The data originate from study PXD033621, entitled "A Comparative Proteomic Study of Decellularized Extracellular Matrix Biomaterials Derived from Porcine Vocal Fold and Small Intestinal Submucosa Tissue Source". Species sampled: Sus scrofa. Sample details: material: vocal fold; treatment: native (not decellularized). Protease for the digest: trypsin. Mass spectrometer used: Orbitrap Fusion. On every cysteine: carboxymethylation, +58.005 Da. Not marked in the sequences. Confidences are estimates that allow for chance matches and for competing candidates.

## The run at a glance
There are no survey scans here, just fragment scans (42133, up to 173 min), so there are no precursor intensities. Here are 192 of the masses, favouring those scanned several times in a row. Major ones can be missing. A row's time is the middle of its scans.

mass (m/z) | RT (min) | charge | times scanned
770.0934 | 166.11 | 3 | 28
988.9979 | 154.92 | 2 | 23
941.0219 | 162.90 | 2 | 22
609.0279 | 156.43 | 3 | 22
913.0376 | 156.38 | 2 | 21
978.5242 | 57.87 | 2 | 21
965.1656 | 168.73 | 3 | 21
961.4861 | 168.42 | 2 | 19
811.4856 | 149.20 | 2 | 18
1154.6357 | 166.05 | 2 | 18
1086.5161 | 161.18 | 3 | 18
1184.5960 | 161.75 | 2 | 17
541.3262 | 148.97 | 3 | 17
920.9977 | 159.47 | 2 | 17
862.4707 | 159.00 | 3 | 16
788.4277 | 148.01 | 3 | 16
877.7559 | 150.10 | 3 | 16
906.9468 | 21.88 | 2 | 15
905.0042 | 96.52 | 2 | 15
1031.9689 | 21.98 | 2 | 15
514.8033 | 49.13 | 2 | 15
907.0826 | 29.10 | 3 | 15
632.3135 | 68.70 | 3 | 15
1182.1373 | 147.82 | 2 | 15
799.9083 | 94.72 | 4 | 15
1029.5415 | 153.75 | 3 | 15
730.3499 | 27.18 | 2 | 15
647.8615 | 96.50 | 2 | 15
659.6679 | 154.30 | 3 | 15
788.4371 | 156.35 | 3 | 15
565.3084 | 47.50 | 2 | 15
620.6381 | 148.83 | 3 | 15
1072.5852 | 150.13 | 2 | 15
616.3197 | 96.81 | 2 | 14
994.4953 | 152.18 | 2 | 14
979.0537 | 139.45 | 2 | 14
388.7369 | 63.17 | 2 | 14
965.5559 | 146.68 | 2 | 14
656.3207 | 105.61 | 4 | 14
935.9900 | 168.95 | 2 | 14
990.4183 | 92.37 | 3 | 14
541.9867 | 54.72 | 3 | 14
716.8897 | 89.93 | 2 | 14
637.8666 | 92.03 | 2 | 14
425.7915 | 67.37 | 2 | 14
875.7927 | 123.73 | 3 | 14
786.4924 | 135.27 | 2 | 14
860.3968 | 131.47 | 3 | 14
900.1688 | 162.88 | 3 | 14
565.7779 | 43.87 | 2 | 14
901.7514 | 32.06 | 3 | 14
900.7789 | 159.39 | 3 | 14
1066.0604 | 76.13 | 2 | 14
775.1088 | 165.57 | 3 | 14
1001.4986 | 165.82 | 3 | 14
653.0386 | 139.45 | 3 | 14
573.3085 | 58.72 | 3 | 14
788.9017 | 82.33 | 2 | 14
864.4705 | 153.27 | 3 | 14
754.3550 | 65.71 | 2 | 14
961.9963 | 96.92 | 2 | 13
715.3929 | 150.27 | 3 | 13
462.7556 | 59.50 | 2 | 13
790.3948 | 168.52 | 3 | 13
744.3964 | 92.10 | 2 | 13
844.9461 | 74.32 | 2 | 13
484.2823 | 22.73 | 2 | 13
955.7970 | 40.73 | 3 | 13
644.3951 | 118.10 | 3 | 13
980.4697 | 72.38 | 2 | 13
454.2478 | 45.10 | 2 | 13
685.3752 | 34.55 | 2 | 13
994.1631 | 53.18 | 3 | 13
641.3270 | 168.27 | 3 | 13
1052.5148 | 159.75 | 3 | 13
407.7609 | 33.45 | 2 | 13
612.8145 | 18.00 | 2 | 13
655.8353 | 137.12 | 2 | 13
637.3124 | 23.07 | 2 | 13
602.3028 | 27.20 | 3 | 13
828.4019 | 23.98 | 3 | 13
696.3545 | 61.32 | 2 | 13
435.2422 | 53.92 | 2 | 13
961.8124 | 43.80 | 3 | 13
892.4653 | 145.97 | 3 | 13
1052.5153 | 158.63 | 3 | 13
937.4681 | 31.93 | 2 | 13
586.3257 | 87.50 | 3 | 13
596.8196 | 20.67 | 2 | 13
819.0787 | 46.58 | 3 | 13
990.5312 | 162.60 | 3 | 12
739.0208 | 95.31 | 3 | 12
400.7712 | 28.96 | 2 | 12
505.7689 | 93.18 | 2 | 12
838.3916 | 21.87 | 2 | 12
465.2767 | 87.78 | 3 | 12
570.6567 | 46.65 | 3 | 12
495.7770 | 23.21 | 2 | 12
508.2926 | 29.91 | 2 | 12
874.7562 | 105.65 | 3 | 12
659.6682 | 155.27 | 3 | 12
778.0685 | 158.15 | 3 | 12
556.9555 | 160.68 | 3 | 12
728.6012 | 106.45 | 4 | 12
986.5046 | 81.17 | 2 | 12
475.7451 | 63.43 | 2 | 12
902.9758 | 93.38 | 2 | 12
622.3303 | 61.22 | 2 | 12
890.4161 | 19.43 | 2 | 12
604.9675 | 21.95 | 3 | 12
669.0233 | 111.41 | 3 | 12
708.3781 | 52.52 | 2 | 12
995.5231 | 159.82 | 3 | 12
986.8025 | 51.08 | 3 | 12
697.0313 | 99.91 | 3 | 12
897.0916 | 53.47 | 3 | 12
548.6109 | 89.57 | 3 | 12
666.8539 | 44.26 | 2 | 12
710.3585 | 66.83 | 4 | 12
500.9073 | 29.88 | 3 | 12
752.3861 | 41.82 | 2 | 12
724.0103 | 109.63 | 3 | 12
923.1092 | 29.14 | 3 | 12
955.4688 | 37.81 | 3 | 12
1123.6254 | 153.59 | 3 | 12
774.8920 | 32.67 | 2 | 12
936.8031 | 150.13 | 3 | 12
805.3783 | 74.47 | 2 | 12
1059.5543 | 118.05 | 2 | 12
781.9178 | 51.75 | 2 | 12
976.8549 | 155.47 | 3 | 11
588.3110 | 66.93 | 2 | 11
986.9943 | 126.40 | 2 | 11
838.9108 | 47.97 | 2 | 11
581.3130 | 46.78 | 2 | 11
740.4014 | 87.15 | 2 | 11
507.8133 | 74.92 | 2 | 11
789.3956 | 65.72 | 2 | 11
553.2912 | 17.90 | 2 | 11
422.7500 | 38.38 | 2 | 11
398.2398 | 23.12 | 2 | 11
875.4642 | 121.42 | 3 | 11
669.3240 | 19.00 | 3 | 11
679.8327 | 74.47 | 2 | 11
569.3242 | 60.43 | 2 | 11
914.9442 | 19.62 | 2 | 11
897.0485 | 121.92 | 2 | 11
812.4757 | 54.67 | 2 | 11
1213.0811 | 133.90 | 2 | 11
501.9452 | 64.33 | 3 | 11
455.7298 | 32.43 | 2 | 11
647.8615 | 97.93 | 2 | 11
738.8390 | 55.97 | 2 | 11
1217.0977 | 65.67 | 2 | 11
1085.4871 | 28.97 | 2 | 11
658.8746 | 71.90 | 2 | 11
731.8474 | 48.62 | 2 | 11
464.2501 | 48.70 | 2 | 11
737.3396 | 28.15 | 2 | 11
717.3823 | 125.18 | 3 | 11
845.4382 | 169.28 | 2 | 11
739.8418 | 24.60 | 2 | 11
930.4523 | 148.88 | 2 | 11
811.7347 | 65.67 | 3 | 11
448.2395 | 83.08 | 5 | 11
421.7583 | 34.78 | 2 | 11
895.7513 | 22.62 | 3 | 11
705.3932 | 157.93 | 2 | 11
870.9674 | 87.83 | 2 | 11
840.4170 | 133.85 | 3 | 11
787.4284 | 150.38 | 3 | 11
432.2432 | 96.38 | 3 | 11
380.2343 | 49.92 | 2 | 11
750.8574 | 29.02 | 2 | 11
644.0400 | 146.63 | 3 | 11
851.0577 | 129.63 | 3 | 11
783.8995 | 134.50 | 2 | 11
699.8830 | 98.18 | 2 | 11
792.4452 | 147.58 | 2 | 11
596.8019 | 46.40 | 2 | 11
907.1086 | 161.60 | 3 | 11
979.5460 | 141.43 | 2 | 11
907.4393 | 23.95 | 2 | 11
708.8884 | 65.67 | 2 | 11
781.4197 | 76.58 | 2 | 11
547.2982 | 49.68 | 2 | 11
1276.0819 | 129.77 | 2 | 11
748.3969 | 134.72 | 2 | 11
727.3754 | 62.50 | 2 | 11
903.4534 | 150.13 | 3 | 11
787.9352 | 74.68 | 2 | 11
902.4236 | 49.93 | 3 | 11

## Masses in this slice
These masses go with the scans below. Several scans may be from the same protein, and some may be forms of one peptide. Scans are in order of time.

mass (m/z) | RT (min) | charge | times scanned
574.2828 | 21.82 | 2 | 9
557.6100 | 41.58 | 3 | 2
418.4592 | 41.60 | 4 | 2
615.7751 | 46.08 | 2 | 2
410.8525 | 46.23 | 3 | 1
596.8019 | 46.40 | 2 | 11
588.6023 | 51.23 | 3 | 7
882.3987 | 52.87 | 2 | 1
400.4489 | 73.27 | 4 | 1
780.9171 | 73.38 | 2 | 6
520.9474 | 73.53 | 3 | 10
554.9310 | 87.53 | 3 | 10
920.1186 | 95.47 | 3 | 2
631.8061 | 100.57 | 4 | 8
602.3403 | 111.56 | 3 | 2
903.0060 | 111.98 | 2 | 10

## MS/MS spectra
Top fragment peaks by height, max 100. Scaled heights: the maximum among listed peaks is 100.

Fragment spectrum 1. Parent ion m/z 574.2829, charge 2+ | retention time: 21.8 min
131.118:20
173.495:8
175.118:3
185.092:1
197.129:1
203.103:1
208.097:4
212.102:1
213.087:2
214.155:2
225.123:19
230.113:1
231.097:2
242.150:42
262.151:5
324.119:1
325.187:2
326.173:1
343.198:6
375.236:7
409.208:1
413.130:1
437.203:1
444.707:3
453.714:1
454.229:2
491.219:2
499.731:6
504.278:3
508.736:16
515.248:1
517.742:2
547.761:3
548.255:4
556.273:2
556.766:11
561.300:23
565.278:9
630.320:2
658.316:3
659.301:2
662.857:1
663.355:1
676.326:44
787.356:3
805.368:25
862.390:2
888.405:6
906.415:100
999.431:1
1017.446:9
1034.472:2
Fragment ions: no ion series assigned
Rank 1: not identified

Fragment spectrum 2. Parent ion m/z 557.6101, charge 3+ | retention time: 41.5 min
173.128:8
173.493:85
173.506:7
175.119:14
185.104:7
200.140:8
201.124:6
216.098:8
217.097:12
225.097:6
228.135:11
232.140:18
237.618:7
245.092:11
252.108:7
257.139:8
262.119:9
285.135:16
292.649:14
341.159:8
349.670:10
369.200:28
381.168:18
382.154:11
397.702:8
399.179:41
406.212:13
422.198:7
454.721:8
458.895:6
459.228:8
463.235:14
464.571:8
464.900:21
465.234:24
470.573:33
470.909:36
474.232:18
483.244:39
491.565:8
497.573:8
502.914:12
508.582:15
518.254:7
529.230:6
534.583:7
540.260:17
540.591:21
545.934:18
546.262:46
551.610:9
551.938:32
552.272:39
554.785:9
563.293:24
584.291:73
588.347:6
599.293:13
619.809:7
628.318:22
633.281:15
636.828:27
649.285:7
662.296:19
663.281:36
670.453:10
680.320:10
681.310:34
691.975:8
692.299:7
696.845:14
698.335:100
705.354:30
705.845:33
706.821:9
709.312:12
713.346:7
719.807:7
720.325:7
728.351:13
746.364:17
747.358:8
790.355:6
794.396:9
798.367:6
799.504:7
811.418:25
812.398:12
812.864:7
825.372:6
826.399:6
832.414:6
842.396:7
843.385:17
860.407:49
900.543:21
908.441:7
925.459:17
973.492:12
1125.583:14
Fragment ions: int(SL-CO) = 173.128, y_1 = 175.119, y_3++ = 185.104, int(LN-CO) = 200.140, int(SL) = 201.124, int(NT) = 216.098, int(LN) = 228.135, y_2 = 232.140, b_2-NH3 = 245.092, int(NH) = 252.108, int(HF-CO) = 257.139, b_2 = 262.119, int(HF) = 285.135, y_5++ = 292.649, y_6-NH3++ = 341.159, y_6++ = 349.670, y_3 = 369.200, b_3-H2O = 381.168, b_3-NH3 = 382.154, y_7-NH3++ = 397.702, b_3 = 399.179, y_7++ = 406.212, b_7-NH3++ = 422.198, y_8-NH3++ = 454.721, y_8++ = 463.235, y_4-H2O = 465.234, y_12+++ = 470.573, y_12+++ isotope = 470.909, y_4 = 483.244, precursor-H2O+++ = 551.610, precursor-NH3+++ = 551.938, precursor-NH3+++ isotope = 552.272, y_10-NH3++ = 554.785, y_10++ = 563.293, y_5 = 584.291, y_11-NH3++ = 628.318, b_5 = 633.281, y_11++ = 636.828, y_6-H2O = 680.320, y_6-NH3 = 681.310, y_12-NH3++ = 696.845, y_6 = 698.335, y_12++ = 705.354, b_6-H2O = 728.351, b_6 = 746.364, y_7-NH3 = 794.396, y_7 = 811.418, a_7 = 832.414, b_7-H2O = 842.396, b_7-NH3 = 843.385, b_7 = 860.407, y_8-NH3 = 908.441, y_8 = 925.459, b_8 = 973.492, y_10 = 1125.583
Rank 1: FNHFSLNLNTNHGR
Estimated probability: 0.99
Protein: Glucose-6-phosphate isomerase (GPI, P08059)

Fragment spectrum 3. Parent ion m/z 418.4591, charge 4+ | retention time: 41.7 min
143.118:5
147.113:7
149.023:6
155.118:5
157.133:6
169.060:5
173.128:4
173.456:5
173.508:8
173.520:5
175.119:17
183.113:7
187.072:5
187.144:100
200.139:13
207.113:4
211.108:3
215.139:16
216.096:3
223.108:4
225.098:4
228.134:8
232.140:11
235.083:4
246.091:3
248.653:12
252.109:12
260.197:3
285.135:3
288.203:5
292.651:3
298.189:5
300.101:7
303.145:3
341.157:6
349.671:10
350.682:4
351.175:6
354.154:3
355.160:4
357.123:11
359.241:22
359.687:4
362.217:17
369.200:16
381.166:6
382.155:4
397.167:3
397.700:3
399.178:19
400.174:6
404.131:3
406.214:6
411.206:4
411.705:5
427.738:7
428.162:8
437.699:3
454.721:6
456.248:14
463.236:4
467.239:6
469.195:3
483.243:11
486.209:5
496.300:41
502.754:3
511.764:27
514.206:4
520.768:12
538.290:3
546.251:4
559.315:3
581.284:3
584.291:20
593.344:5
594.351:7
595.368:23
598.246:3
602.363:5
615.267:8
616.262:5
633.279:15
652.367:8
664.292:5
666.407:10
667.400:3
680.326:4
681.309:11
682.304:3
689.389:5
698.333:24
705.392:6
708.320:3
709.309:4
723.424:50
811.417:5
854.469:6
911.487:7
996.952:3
Same neutral mass as scan 2, at another charge and at about the same time. Recurring here: scan 2's y_4, y_5, y_5++, y_6, y_6++, y_7, y_7++ and y_8++.
Fragment ions: y_1 = 175.119, y_2 = 232.140, y_5++ = 292.651, y_6-NH3++ = 341.157, y_6++ = 349.671, y_3 = 369.200, b_3-H2O = 381.166, b_3-NH3 = 382.155, y_7-NH3++ = 397.700, b_3 = 399.178, y_7++ = 406.214, y_8-NH3++ = 454.721, y_8++ = 463.236, y_4 = 483.243, int(NHFS) = 486.209, b_4 = 546.251, y_5 = 584.291, b_5-H2O = 615.267, b_5 = 633.279, y_6-H2O = 680.326, y_6-NH3 = 681.309, y_6 = 698.333, y_7 = 811.417
Rank 1: FNHFSLNLNTNHGR
Estimated probability: 0.99
Protein: Glucose-6-phosphate isomerase (GPI, P08059)

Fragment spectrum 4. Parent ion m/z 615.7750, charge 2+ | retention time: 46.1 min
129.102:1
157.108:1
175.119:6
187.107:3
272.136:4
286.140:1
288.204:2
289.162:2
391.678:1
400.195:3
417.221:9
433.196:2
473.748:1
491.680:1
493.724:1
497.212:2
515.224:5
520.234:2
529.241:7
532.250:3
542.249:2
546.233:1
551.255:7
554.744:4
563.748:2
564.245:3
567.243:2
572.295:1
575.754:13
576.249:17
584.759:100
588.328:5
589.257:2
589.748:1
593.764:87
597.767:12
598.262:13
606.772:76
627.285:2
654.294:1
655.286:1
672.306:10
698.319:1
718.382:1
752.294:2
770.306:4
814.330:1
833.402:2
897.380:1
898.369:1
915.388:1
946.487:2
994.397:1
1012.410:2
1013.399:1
Fragment ions: no ion series assigned
Rank 1: no confident match

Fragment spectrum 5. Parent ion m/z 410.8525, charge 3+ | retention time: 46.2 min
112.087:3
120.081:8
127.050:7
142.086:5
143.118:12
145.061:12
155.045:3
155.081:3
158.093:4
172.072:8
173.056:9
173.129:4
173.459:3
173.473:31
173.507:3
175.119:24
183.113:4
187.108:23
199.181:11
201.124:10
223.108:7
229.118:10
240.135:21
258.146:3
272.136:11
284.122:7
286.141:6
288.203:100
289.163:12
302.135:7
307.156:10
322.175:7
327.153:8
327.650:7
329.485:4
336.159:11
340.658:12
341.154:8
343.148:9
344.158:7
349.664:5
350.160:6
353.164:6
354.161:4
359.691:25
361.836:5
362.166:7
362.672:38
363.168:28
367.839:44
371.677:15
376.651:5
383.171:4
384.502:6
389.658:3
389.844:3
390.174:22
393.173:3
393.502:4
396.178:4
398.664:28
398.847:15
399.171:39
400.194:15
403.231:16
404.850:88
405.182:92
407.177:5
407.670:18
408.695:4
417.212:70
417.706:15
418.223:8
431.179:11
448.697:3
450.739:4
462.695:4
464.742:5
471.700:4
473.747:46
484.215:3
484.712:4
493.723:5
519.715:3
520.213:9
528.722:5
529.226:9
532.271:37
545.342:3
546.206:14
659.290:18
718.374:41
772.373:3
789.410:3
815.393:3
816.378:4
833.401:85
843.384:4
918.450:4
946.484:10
Fragment ions: no ion series assigned
Rank 1: no peptide assigned

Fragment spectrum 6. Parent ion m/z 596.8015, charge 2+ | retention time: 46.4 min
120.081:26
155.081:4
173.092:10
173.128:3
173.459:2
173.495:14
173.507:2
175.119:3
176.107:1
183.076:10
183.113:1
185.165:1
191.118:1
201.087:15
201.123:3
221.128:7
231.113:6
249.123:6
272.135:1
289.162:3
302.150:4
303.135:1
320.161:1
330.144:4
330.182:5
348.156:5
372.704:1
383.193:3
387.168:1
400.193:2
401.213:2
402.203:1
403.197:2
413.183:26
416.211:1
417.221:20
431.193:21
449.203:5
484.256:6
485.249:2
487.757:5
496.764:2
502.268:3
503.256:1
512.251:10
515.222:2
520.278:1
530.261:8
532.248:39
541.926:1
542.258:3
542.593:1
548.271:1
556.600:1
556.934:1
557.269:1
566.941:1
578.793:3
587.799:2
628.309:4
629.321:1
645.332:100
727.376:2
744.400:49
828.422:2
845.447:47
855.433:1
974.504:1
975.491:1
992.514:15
Fragment ions: immonium F = 120.081, a_2 = 173.092, int(TV-CO) = 173.128, y_1 = 175.119, b_2-H2O = 183.076, int(TV-H2O) = 183.113, b_2 = 201.087, int(TV) = 201.123, int(FT-CO) = 221.128, int(FT-H2O) = 231.113, int(FT) = 249.123, y_2-NH3 = 272.135, y_2 = 289.162, a_3 = 320.161, b_3-H2O = 330.144, b_3 = 348.156, y_6++ = 372.704, y_3-NH3 = 400.193, y_3 = 417.221, b_4-H2O = 431.193, b_4 = 449.203, y_8-H2O++ = 487.757, y_8++ = 496.764, y_4-NH3 = 515.222, a_5 = 520.278, b_5-H2O = 530.261, y_4 = 532.248, b_5 = 548.271, precursor-H2O++ = 587.799, y_5-NH3 = 628.309, y_5 = 645.332, y_6-NH3 = 727.376, y_6 = 744.400, y_7-NH3 = 828.422, y_7 = 845.447, y_8-H2O = 974.504, y_8-NH3 = 975.491, y_8 = 992.514
Rank 1: EAFTVIDQNR
Estimated probability: 0.99
Protein: HUMMLC2B (HUMMLC2B, A1XQT5)

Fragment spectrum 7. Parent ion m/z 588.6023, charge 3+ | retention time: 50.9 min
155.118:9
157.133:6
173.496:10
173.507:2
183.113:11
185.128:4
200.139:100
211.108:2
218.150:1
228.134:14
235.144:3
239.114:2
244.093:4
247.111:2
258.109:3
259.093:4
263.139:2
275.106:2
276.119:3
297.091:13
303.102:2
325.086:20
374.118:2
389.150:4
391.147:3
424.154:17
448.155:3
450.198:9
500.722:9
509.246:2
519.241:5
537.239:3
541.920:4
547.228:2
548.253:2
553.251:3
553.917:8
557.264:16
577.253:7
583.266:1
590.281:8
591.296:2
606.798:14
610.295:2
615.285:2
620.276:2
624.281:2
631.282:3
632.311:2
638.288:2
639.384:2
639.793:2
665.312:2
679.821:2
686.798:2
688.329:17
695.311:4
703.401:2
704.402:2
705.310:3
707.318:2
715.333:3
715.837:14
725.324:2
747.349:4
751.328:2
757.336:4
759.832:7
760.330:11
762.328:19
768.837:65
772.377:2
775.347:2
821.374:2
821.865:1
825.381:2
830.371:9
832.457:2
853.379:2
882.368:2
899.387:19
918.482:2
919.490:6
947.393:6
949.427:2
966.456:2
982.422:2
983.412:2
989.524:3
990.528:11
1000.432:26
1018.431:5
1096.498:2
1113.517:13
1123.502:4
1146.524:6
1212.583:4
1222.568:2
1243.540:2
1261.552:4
Fragment ions: a_2 = 200.139, b_2-NH3 = 211.108, b_2 = 228.134, int(YV-CO) = 235.144, int(TH) = 239.114, int(DQ) = 244.093, int(IC-CO) = 247.111, y_2-H2O = 258.109, y_2-NH3 = 259.093, int(YV) = 263.139, int(IC) = 275.106, y_2 = 276.119, int(CY-CO) = 297.091, int(CY) = 325.086, y_3-NH3 = 374.118, b_3 = 389.150, y_3 = 391.147, int(CYV) = 424.154, y_8++ = 450.198, y_9++ = 500.722, y_4 = 519.241, int(ICYV) = 537.239, y_10-H2O++ = 548.253, y_10++ = 557.264, y_5 = 590.281, y_11++ = 606.798, y_12-NH3++ = 679.821, y_12++ = 688.329, y_6 = 705.310, y_13-H2O++ = 759.832, y_13-NH3++ = 760.330, y_7 = 762.328, y_13++ = 768.837, y_14++ = 825.381, y_8-NH3 = 882.368, y_8 = 899.387, y_9-H2O = 982.422, y_9-NH3 = 983.412, y_9 = 1000.432, y_10-NH3 = 1096.498, y_10 = 1113.517, y_11 = 1212.583
Rank 1: NICYVITHGDAKDQE
Estimated probability: 0.99
Protein: HUMMLC2B (HUMMLC2B, A1XQT5)

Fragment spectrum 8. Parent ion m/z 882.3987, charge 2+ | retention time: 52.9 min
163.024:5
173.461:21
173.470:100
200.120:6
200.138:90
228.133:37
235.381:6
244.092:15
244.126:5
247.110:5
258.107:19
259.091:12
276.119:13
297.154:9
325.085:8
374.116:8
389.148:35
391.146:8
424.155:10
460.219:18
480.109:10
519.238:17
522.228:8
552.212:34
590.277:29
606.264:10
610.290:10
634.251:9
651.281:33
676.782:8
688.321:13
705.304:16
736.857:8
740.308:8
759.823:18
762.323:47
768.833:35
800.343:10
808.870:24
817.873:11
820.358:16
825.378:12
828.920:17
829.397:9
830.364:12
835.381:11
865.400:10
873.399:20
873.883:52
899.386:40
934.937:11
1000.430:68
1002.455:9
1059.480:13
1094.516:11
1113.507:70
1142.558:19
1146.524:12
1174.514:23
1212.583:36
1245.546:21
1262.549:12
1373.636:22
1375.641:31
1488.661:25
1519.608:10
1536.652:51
Same neutral mass as scan 7, in a different charge state, but 2 min later. The peaks in common include scan 7's y_7, y_8, y_9, y_10, y_11, y_12++, y_13++ and y_14++.
Fragment ions: a_2 = 200.138, b_2 = 228.133, int(DQ) = 244.092, int(KD) = 244.126, y_2-H2O = 258.107, y_2-NH3 = 259.091, y_2 = 276.119, int(CY) = 325.085, y_3-NH3 = 374.116, b_3 = 389.148, y_3 = 391.146, int(CYV) = 424.155, y_4 = 519.238, b_4 = 552.212, y_5 = 590.277, b_5-NH3 = 634.251, b_5 = 651.281, y_12++ = 688.321, y_6 = 705.304, y_13-H2O++ = 759.823, y_7 = 762.323, y_13++ = 768.833, b_14++ = 808.870, y_14++ = 825.378, b_7 = 865.400, precursor-H2O++ = 873.399, precursor-NH3++ = 873.883, y_8 = 899.386, y_9 = 1000.430, b_8 = 1002.455, b_9 = 1059.480, y_10 = 1113.507, a_10 = 1146.524, b_10 = 1174.514, y_11 = 1212.583, b_11 = 1245.546, b_12 = 1373.636, y_12 = 1375.641, b_13 = 1488.661, y_13-NH3 = 1519.608, y_13 = 1536.652
Rank 1: NICYVITHGDAKDQE
Estimated probability: 0.99
Protein: HUMMLC2B (HUMMLC2B, A1XQT5)

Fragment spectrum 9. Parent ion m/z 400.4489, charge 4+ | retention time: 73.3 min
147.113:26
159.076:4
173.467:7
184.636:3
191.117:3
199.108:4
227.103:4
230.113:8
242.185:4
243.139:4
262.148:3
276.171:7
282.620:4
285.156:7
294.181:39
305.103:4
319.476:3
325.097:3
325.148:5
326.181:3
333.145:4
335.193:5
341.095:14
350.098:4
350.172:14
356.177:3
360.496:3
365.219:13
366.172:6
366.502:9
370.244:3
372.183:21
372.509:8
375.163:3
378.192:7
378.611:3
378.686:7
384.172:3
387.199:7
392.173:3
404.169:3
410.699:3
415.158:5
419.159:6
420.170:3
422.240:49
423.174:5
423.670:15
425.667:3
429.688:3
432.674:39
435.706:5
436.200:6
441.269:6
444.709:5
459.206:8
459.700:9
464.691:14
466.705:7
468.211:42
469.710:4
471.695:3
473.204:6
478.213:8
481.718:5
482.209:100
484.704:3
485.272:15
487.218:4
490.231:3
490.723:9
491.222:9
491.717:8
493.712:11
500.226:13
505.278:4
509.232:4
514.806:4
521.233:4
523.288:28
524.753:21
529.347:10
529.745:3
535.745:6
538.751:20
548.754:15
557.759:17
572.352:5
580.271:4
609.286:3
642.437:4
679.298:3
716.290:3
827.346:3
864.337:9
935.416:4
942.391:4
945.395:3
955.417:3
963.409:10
Fragment ions: y_1 = 147.113, int(TG) = 159.076, int(PE-CO) = 199.108, int(PE) = 227.103, int(TGA) = 230.113, b_2 = 242.185, b_5++ = 243.139, y_5++ = 262.148, y_2-H2O = 276.171, y_2 = 294.181, y_3 = 365.219, b_4 = 370.244, y_4 = 422.240, b_8-H2O++ = 423.670, b_8++ = 432.674, y_8-H2O++ = 435.706, y_8-NH3++ = 436.200, y_8++ = 444.709, b_9-H2O++ = 473.204, b_9++ = 482.209, b_5 = 485.272, y_9-H2O++ = 500.226, y_5-H2O = 505.278, y_9++ = 509.232, y_5 = 523.288, b_10-H2O++ = 529.745, b_10++ = 538.751, y_10-H2O++ = 548.754, y_10++ = 557.759, b_11-H2O++ = 580.271, y_13++ = 679.298, b_8 = 864.337, a_9 = 935.416, b_9-H2O = 945.395, b_9 = 963.409
Rank 1: LKGADPEDVITGAFK with a calcium ion in place of two protons (+37.947 Da); the site is not settled
Estimated probability: 0.90
Protein: HUMMLC2B (HUMMLC2B, A1XQT5)

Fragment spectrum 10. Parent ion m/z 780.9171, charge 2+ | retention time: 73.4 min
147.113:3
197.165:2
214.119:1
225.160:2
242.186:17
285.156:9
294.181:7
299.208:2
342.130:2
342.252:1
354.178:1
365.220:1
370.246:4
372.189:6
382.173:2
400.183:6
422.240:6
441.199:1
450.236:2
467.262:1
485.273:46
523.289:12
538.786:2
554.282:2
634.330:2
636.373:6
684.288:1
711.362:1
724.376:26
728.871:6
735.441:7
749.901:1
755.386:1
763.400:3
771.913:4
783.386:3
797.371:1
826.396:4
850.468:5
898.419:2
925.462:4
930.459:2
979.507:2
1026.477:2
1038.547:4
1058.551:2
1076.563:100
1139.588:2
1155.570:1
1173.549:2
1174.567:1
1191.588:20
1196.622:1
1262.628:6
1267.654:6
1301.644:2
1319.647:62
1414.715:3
Against scan 9, this peptide measures about 37.95 Da lighter. Shared peaks include scan 9's b_2, b_4, b_5, y_1, y_2, y_3, y_4 and y_5. Shifted by that mass, divided by the ion's charge: scan 9's b_8 to 826.396, b_9 to 925.462, y_10++ to 538.786.
Fragment ions: y_1 = 147.113, b_2-NH3 = 225.160, b_2 = 242.186, y_2 = 294.181, b_3 = 299.208, int(DPE) = 342.130, a_4 = 342.252, y_3 = 365.220, b_4 = 370.246, int(KGAD) = 372.189, y_4 = 422.240, int(PEDV) = 441.199, b_5-H2O = 467.262, b_5 = 485.273, y_5 = 523.289, y_10++ = 538.786, int(PEDVI) = 554.282, b_13++ = 634.330, y_6 = 636.373, b_7 = 711.362, y_14++ = 724.376, y_7 = 735.441, precursor-H2O++ = 771.913, b_8 = 826.396, y_8 = 850.468, b_9 = 925.462, y_9 = 979.507, b_10 = 1038.547, y_10-H2O = 1058.551, y_10 = 1076.563, b_11 = 1139.588, y_11-NH3 = 1174.567, y_11 = 1191.588, b_12 = 1196.622, y_12 = 1262.628, b_13 = 1267.654, y_13-H2O = 1301.644, y_13 = 1319.647, b_14 = 1414.715
Rank 1: LKGADPEDVITGAFK
Estimated probability: 0.99
Protein: HUMMLC2B (HUMMLC2B, A1XQT5)

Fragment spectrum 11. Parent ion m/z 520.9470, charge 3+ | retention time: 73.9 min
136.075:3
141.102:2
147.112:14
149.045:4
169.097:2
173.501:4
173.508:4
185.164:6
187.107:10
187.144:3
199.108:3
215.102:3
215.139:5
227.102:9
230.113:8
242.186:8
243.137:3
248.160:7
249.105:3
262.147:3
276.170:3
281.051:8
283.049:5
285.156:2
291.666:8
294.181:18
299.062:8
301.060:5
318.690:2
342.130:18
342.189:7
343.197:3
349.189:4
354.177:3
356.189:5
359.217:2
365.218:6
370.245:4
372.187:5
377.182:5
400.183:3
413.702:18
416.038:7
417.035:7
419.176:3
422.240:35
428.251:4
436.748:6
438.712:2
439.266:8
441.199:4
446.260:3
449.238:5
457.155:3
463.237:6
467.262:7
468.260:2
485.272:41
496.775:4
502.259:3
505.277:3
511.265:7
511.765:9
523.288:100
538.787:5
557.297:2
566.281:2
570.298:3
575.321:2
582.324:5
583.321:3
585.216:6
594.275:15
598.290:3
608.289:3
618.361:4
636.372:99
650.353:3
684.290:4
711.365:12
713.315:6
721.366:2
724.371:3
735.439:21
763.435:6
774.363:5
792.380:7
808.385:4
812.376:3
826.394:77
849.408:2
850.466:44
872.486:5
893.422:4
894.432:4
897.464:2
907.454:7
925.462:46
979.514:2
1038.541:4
The same neutral mass as scan 10, in a different charge state and at about the same time. Recurring here: scan 10's y_4, y_5, y_6, y_7, y_8, y_9, y_10++ and y_14++.
Fragment ions: b_3-H2O++ = 141.102, y_1 = 147.112, int(DV-CO) = 187.107, int(IT-CO) = 187.144, int(PE-CO) = 199.108, int(DV) = 215.102, int(IT) = 215.139, int(PE) = 227.102, int(TGA) = 230.113, b_2 = 242.186, b_5++ = 243.137, y_5++ = 262.147, y_2-H2O = 276.170, b_6++ = 291.666, y_2 = 294.181, y_6++ = 318.690, int(DPE) = 342.130, int(ITGA) = 343.197, b_7++ = 356.189, y_7-H2O++ = 359.217, y_3 = 365.218, b_4 = 370.245, int(KGAD) = 372.187, int(TGAF) = 377.182, b_8++ = 413.702, y_4 = 422.240, int(PEDV) = 441.199, int(DPED) = 457.155, b_9++ = 463.237, b_5-H2O = 467.262, b_5 = 485.272, y_5-H2O = 505.277, b_10-NH3++ = 511.265, b_10-NH3++ isotope = 511.765, y_5 = 523.288, y_10++ = 538.787, b_11++ = 570.298, b_6 = 582.324, y_6-H2O = 618.361, y_6 = 636.372, b_7 = 711.365, y_14++ = 724.371, y_7 = 735.439, b_8-H2O = 808.385, b_8 = 826.394, y_8 = 850.466, a_9 = 897.464, b_9-H2O = 907.454, b_9 = 925.462, y_9 = 979.514, b_10 = 1038.541
Rank 1: LKGADPEDVITGAFK
Estimated probability: 0.99
Protein: HUMMLC2B (HUMMLC2B, A1XQT5)

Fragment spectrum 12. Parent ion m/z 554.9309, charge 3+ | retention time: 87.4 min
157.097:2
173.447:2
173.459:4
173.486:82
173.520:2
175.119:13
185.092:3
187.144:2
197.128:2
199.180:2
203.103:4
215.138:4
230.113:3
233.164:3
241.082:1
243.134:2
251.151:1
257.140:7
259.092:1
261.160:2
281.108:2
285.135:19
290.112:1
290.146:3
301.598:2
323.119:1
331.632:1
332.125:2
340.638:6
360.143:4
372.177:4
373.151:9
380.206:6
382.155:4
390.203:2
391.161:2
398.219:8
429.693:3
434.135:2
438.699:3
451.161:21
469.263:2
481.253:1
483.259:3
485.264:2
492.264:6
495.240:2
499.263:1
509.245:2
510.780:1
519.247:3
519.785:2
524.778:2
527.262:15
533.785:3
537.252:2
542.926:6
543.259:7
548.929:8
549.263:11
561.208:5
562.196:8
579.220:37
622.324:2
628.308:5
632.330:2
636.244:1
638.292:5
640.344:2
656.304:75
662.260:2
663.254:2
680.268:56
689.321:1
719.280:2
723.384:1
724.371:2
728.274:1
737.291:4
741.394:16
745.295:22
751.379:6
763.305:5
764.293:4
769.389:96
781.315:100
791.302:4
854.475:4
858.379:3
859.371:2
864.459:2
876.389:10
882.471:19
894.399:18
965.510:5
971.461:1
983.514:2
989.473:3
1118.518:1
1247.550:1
Fragment ions: y_1 = 175.119, int(TT-H2O) = 185.092, int(LT-CO) = 187.144, int(LT-H2O) = 197.128, int(TT) = 203.103, int(LT) = 215.138, int(TQ) = 230.113, int(FL-CO) = 233.164, int(EE-H2O) = 241.082, int(LE) = 243.134, a_2 = 257.140, int(EE) = 259.092, int(FL) = 261.160, y_4-H2O++ = 281.108, b_2 = 285.135, y_4++ = 290.112, y_2 = 290.146, y_5-H2O++ = 331.632, y_5-NH3++ = 332.125, y_5++ = 340.638, int(LEE) = 372.177, b_3-H2O = 380.206, y_6-H2O++ = 382.155, int(FLE) = 390.203, y_6++ = 391.161, b_3 = 398.219, y_3-NH3 = 434.135, y_7-H2O++ = 438.699, y_3 = 451.161, b_8-H2O++ = 483.259, int(LEEL) = 485.264, b_8++ = 492.264, y_8-H2O++ = 495.240, a_4 = 499.263, y_12+++ = 509.245, int(FLEE) = 519.247, b_4 = 527.262, b_9-H2O++ = 533.785, precursor-H2O+++ = 548.929, precursor-H2O+++ isotope = 549.263, y_4-H2O = 561.208, y_4-NH3 = 562.196, y_4 = 579.220, a_5 = 628.308, b_5-H2O = 638.292, b_5 = 656.304, y_5-H2O = 662.260, y_5 = 680.268, a_6 = 741.394, b_6-H2O = 751.379, y_6-H2O = 763.305, y_6-NH3 = 764.293, b_6 = 769.389, y_6 = 781.315, a_7 = 854.475, b_7-H2O = 864.459, y_7-H2O = 876.389, b_7 = 882.471, y_7 = 894.399, b_8-H2O = 965.510, b_8 = 983.514, y_8-H2O = 989.473, y_9-H2O = 1118.518, y_10-H2O = 1247.550
Rank 1: HFLEELLTTQCDR
Estimated probability: 0.99
Protein: HUMMLC2B (HUMMLC2B, A1XQT5)

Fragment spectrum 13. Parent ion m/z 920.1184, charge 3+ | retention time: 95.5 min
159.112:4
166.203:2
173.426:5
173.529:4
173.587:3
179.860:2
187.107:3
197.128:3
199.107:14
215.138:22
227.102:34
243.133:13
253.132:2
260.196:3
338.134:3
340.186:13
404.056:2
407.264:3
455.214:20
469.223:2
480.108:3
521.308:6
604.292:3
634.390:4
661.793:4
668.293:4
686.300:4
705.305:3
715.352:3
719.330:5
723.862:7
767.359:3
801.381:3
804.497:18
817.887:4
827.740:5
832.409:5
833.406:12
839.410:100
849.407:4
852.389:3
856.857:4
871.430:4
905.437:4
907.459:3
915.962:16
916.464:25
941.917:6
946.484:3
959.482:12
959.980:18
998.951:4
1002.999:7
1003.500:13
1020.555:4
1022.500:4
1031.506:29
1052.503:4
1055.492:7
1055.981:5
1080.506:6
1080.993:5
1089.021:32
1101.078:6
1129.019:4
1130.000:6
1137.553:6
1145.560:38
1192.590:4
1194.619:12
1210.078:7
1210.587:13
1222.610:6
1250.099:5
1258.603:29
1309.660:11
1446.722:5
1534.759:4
Fragment ions: int(PV) = 197.128, int(EP-CO) = 199.107, a_2 = 215.138, int(EP) = 227.102, b_2 = 243.133, y_2 = 260.196, b_3 = 340.186, y_3 = 407.264, int(PELD) = 455.214, b_4 = 469.223, y_4 = 521.308, y_5 = 634.390, y_13-NH3++ = 715.352, y_13++ = 723.862, y_7 = 804.497, y_24+++ = 839.410, y_17-NH3++ = 907.459, y_17++ = 915.962, y_17++ isotope = 916.464, y_18++ = 959.482, y_18++ isotope = 959.980, y_19++ = 1002.999, y_19++ isotope = 1003.500, y_20-H2O++ = 1022.500, y_20++ = 1031.506, y_21-NH3++ = 1080.506, y_21++ = 1089.021, y_22++ = 1145.560, y_23++ = 1210.078, y_23++ isotope = 1210.587, y_24++ = 1258.603, y_12 = 1309.660, y_13 = 1446.722
Rank 1: IEPELDGSSPVTSHDSSTN[Deamidated]GLINFIK
Estimated probability: 0.98
Protein: Glucose-6-phosphate isomerase (GPI, P08059)

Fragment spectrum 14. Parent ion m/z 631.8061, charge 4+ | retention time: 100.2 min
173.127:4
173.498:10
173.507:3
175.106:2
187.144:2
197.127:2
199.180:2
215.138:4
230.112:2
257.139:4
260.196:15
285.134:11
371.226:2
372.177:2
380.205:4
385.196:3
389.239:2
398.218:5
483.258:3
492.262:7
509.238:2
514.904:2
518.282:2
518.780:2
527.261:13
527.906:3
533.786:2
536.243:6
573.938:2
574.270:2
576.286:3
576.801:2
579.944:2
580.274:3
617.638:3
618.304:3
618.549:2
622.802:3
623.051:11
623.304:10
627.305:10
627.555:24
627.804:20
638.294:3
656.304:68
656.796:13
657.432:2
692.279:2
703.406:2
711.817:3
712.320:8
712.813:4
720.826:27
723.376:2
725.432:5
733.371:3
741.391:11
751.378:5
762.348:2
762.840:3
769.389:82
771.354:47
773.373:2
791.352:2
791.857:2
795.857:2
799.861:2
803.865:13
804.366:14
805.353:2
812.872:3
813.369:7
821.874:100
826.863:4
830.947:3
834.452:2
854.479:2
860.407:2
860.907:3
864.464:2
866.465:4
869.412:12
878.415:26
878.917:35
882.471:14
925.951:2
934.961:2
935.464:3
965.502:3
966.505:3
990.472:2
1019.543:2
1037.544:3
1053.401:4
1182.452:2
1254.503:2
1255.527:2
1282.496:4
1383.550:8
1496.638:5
Against scan 12, this peptide measures about 861.42 Da heavier. The peaks in common include that scan's b_2, b_3, b_4, b_5, b_6, b_7 and b_8++. Shifted by that mass, divided by the ion's charge: that scan's y_4++ to 720.826 (y_11++ here), y_5++ to 771.354 (y_12++ here), y_6++ to 821.874 (y_13++ here).
Fragment ions: int(LT-CO) = 187.144, int(LT-H2O) = 197.127, int(LT) = 215.138, int(TQ) = 230.112, a_2 = 257.139, y_2 = 260.196, b_2 = 285.134, y_3-H2O = 371.226, int(LEE) = 372.177, b_3-H2O = 380.205, b_6++ = 385.196, y_3 = 389.239, b_3 = 398.218, b_8-H2O++ = 483.258, b_8++ = 492.262, y_4 = 518.282, y_8++ = 518.780, b_4 = 527.261, b_9-H2O++ = 533.786, y_9++ = 576.286, precursor-H2O++++ = 627.305, precursor-NH3++++ = 627.555, precursor-NH3++++ isotope = 627.804, b_5-H2O = 638.294, b_5 = 656.304, y_10++ = 656.796, y_11-H2O++ = 711.817, y_11++ = 720.826, y_6 = 733.371, a_6 = 741.391, b_6-H2O = 751.378, y_12-H2O++ = 762.348, y_12-NH3++ = 762.840, b_6 = 769.389, y_12++ = 771.354, y_13-H2O++ = 812.872, y_13-H2O++ isotope = 813.369, y_13++ = 821.874, a_7 = 854.479, b_7-H2O = 864.464, y_14-H2O++ = 869.412, y_14++ = 878.415, y_14++ isotope = 878.917, b_7 = 882.471, y_15-H2O++ = 925.951, y_15++ = 934.961, y_15++ isotope = 935.464, b_8-H2O = 965.502, b_8-H2O isotope = 966.505, y_16-H2O++ = 990.472
Rank 1: HFLEELLTTQCDRFSQEEIK
Estimated probability: 0.99
Protein: HUMMLC2B (HUMMLC2B, A1XQT5)

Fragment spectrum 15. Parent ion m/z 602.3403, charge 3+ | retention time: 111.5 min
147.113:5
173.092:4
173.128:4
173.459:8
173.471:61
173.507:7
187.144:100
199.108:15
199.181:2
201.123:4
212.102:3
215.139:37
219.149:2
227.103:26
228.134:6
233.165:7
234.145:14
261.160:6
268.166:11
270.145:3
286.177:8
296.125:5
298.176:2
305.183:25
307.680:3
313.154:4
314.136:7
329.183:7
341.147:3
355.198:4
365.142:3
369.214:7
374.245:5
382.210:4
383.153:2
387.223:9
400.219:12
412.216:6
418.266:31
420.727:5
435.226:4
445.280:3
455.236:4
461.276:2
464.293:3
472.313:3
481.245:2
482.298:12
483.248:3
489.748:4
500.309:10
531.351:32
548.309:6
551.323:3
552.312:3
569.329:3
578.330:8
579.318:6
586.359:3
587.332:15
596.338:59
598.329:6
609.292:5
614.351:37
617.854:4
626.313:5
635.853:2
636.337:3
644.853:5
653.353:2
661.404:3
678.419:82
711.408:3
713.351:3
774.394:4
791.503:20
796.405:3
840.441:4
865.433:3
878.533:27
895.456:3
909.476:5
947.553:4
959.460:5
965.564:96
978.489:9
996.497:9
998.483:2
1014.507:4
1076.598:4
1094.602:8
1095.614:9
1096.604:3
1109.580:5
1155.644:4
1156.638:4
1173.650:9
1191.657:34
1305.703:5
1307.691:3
Fragment ions: y_1 = 147.113, int(AT) = 173.092, a_2 = 187.144, int(PE-CO) = 199.108, y_4-NH3++ = 201.123, int(NP) = 212.102, b_2 = 215.139, int(PE) = 227.103, int(LN) = 228.134, int(LF-CO) = 233.165, y_2 = 234.145, int(LF) = 261.160, b_3-H2O = 268.166, b_3 = 286.177, int(PES-H2O) = 296.125, y_3 = 305.183, int(PES) = 314.136, int(TLN) = 329.183, int(NPE) = 341.147, b_4-H2O = 369.214, int(LFI) = 374.245, b_4 = 387.223, int(ATLN) = 400.219, y_4 = 418.266, int(SSLF) = 435.226, int(FIIA) = 445.280, int(SLFI) = 461.276, a_5 = 472.313, b_5-H2O = 482.298, b_5 = 500.309, y_5 = 531.351, a_6 = 586.359, y_11-H2O++ = 587.332, y_11++ = 596.338, b_6 = 614.351, y_12++ = 653.353, y_6 = 678.419, b_7 = 711.408, y_7 = 791.503, b_8 = 840.441, y_8 = 878.533, b_9-H2O = 909.476, y_9-H2O = 947.553, y_9 = 965.564, b_10-H2O = 996.497, b_10 = 1014.507, y_10-H2O = 1076.598, y_10 = 1094.602, y_10 isotope = 1095.614, b_11-H2O = 1109.580, y_11-H2O = 1173.650, y_11 = 1191.657, y_12 = 1305.703
Rank 1: TLATLNPESSLFIIASK
Estimated probability: 0.99
Protein: Glucose-6-phosphate isomerase (GPI, P08059)

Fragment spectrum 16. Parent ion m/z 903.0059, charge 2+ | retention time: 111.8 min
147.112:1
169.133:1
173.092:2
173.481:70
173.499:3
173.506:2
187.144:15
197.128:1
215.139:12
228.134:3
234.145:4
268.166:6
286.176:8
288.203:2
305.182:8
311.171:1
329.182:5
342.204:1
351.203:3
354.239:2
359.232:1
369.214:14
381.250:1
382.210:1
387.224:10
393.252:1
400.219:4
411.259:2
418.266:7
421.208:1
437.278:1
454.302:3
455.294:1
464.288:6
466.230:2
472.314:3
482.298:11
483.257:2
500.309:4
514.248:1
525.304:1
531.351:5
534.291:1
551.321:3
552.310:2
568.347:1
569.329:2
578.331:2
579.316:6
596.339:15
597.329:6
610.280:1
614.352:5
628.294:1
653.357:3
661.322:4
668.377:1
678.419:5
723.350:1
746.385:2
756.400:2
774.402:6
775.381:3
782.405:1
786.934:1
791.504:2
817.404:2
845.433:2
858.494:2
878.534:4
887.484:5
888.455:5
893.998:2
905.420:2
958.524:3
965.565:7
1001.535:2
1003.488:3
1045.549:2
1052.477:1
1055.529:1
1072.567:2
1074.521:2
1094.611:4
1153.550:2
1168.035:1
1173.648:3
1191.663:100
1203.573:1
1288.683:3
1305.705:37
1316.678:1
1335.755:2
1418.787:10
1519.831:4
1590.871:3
Same neutral mass as scan 15, at another charge and at about the same time. The peaks in common include that scan's y_7, y_8, y_9, y_10, y_11, y_11++, y_12 and y_12++.
Fragment ions: y_1 = 147.112, int(AT) = 173.092, a_2 = 187.144, b_2-H2O = 197.128, b_2 = 215.139, int(LN) = 228.134, y_2 = 234.145, b_3-H2O = 268.166, b_3 = 286.176, y_3 = 305.182, int(TLN-H2O) = 311.171, int(TLN) = 329.182, a_4 = 359.232, b_4-H2O = 369.214, b_4 = 387.224, int(ATLN) = 400.219, y_4 = 418.266, a_5 = 472.314, b_5-H2O = 482.298, b_5 = 500.309, int(PESSL) = 514.248, y_5 = 531.351, y_11++ = 596.339, b_6-NH3 = 597.329, b_6 = 614.352, y_12++ = 653.357, int(PESSLF) = 661.322, y_6 = 678.419, y_15-H2O++ = 786.934, y_7 = 791.504, y_8 = 878.534, precursor-H2O++ = 893.998, y_9 = 965.565, y_10 = 1094.611, y_11-H2O = 1173.648, y_11 = 1191.663, y_12-NH3 = 1288.683, y_12 = 1305.705, y_13 = 1418.787, y_14 = 1519.831, y_15 = 1590.871
Rank 1: TLATLNPESSLFIIASK
Estimated probability: 0.99
Protein: Glucose-6-phosphate isomerase (GPI, P08059)

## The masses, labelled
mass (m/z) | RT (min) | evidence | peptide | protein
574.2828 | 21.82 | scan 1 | unassigned | -
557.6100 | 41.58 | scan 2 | FNHFSLNLNTNHGR | GPI
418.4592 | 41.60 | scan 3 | FNHFSLNLNTNHGR | GPI
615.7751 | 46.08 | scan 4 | unassigned | -
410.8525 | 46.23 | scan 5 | unassigned | -
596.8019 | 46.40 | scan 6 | EAFTVIDQNR | HUMMLC2B
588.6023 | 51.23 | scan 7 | NICYVITHGDAKDQE | HUMMLC2B
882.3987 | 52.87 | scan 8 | NICYVITHGDAKDQE | HUMMLC2B
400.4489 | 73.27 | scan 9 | LKGADPEDVITGAFK with a calcium ion in place of two protons (+37.947 Da) (unlocalised) | HUMMLC2B
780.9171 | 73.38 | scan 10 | LKGADPEDVITGAFK | HUMMLC2B
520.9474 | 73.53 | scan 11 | LKGADPEDVITGAFK | HUMMLC2B
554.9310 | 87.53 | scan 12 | HFLEELLTTQCDR | HUMMLC2B
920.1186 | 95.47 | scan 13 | IEPELDGSSPVTSHDSSTN[Deamidated]GLINFIK | GPI
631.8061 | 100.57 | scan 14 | HFLEELLTTQCDRFSQEEIK | HUMMLC2B
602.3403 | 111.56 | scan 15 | TLATLNPESSLFIIASK | GPI
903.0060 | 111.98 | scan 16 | TLATLNPESSLFIIASK | GPI

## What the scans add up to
- Scans 2, 3, 13, 15 and 16: 3 peptides of Glucose-6-phosphate isomerase (GPI, P08059). These scans cover residues 37-50, 195-211 and 525-550 of its 558 residues.
- Scans 6, 7, 8, 9, 10, 11, 12 and 14: 5 peptides of HUMMLC2B (HUMMLC2B, A1XQT5). These scans cover residues 32-41, 91-105, 118-137 and 155-169 of its 169 residues.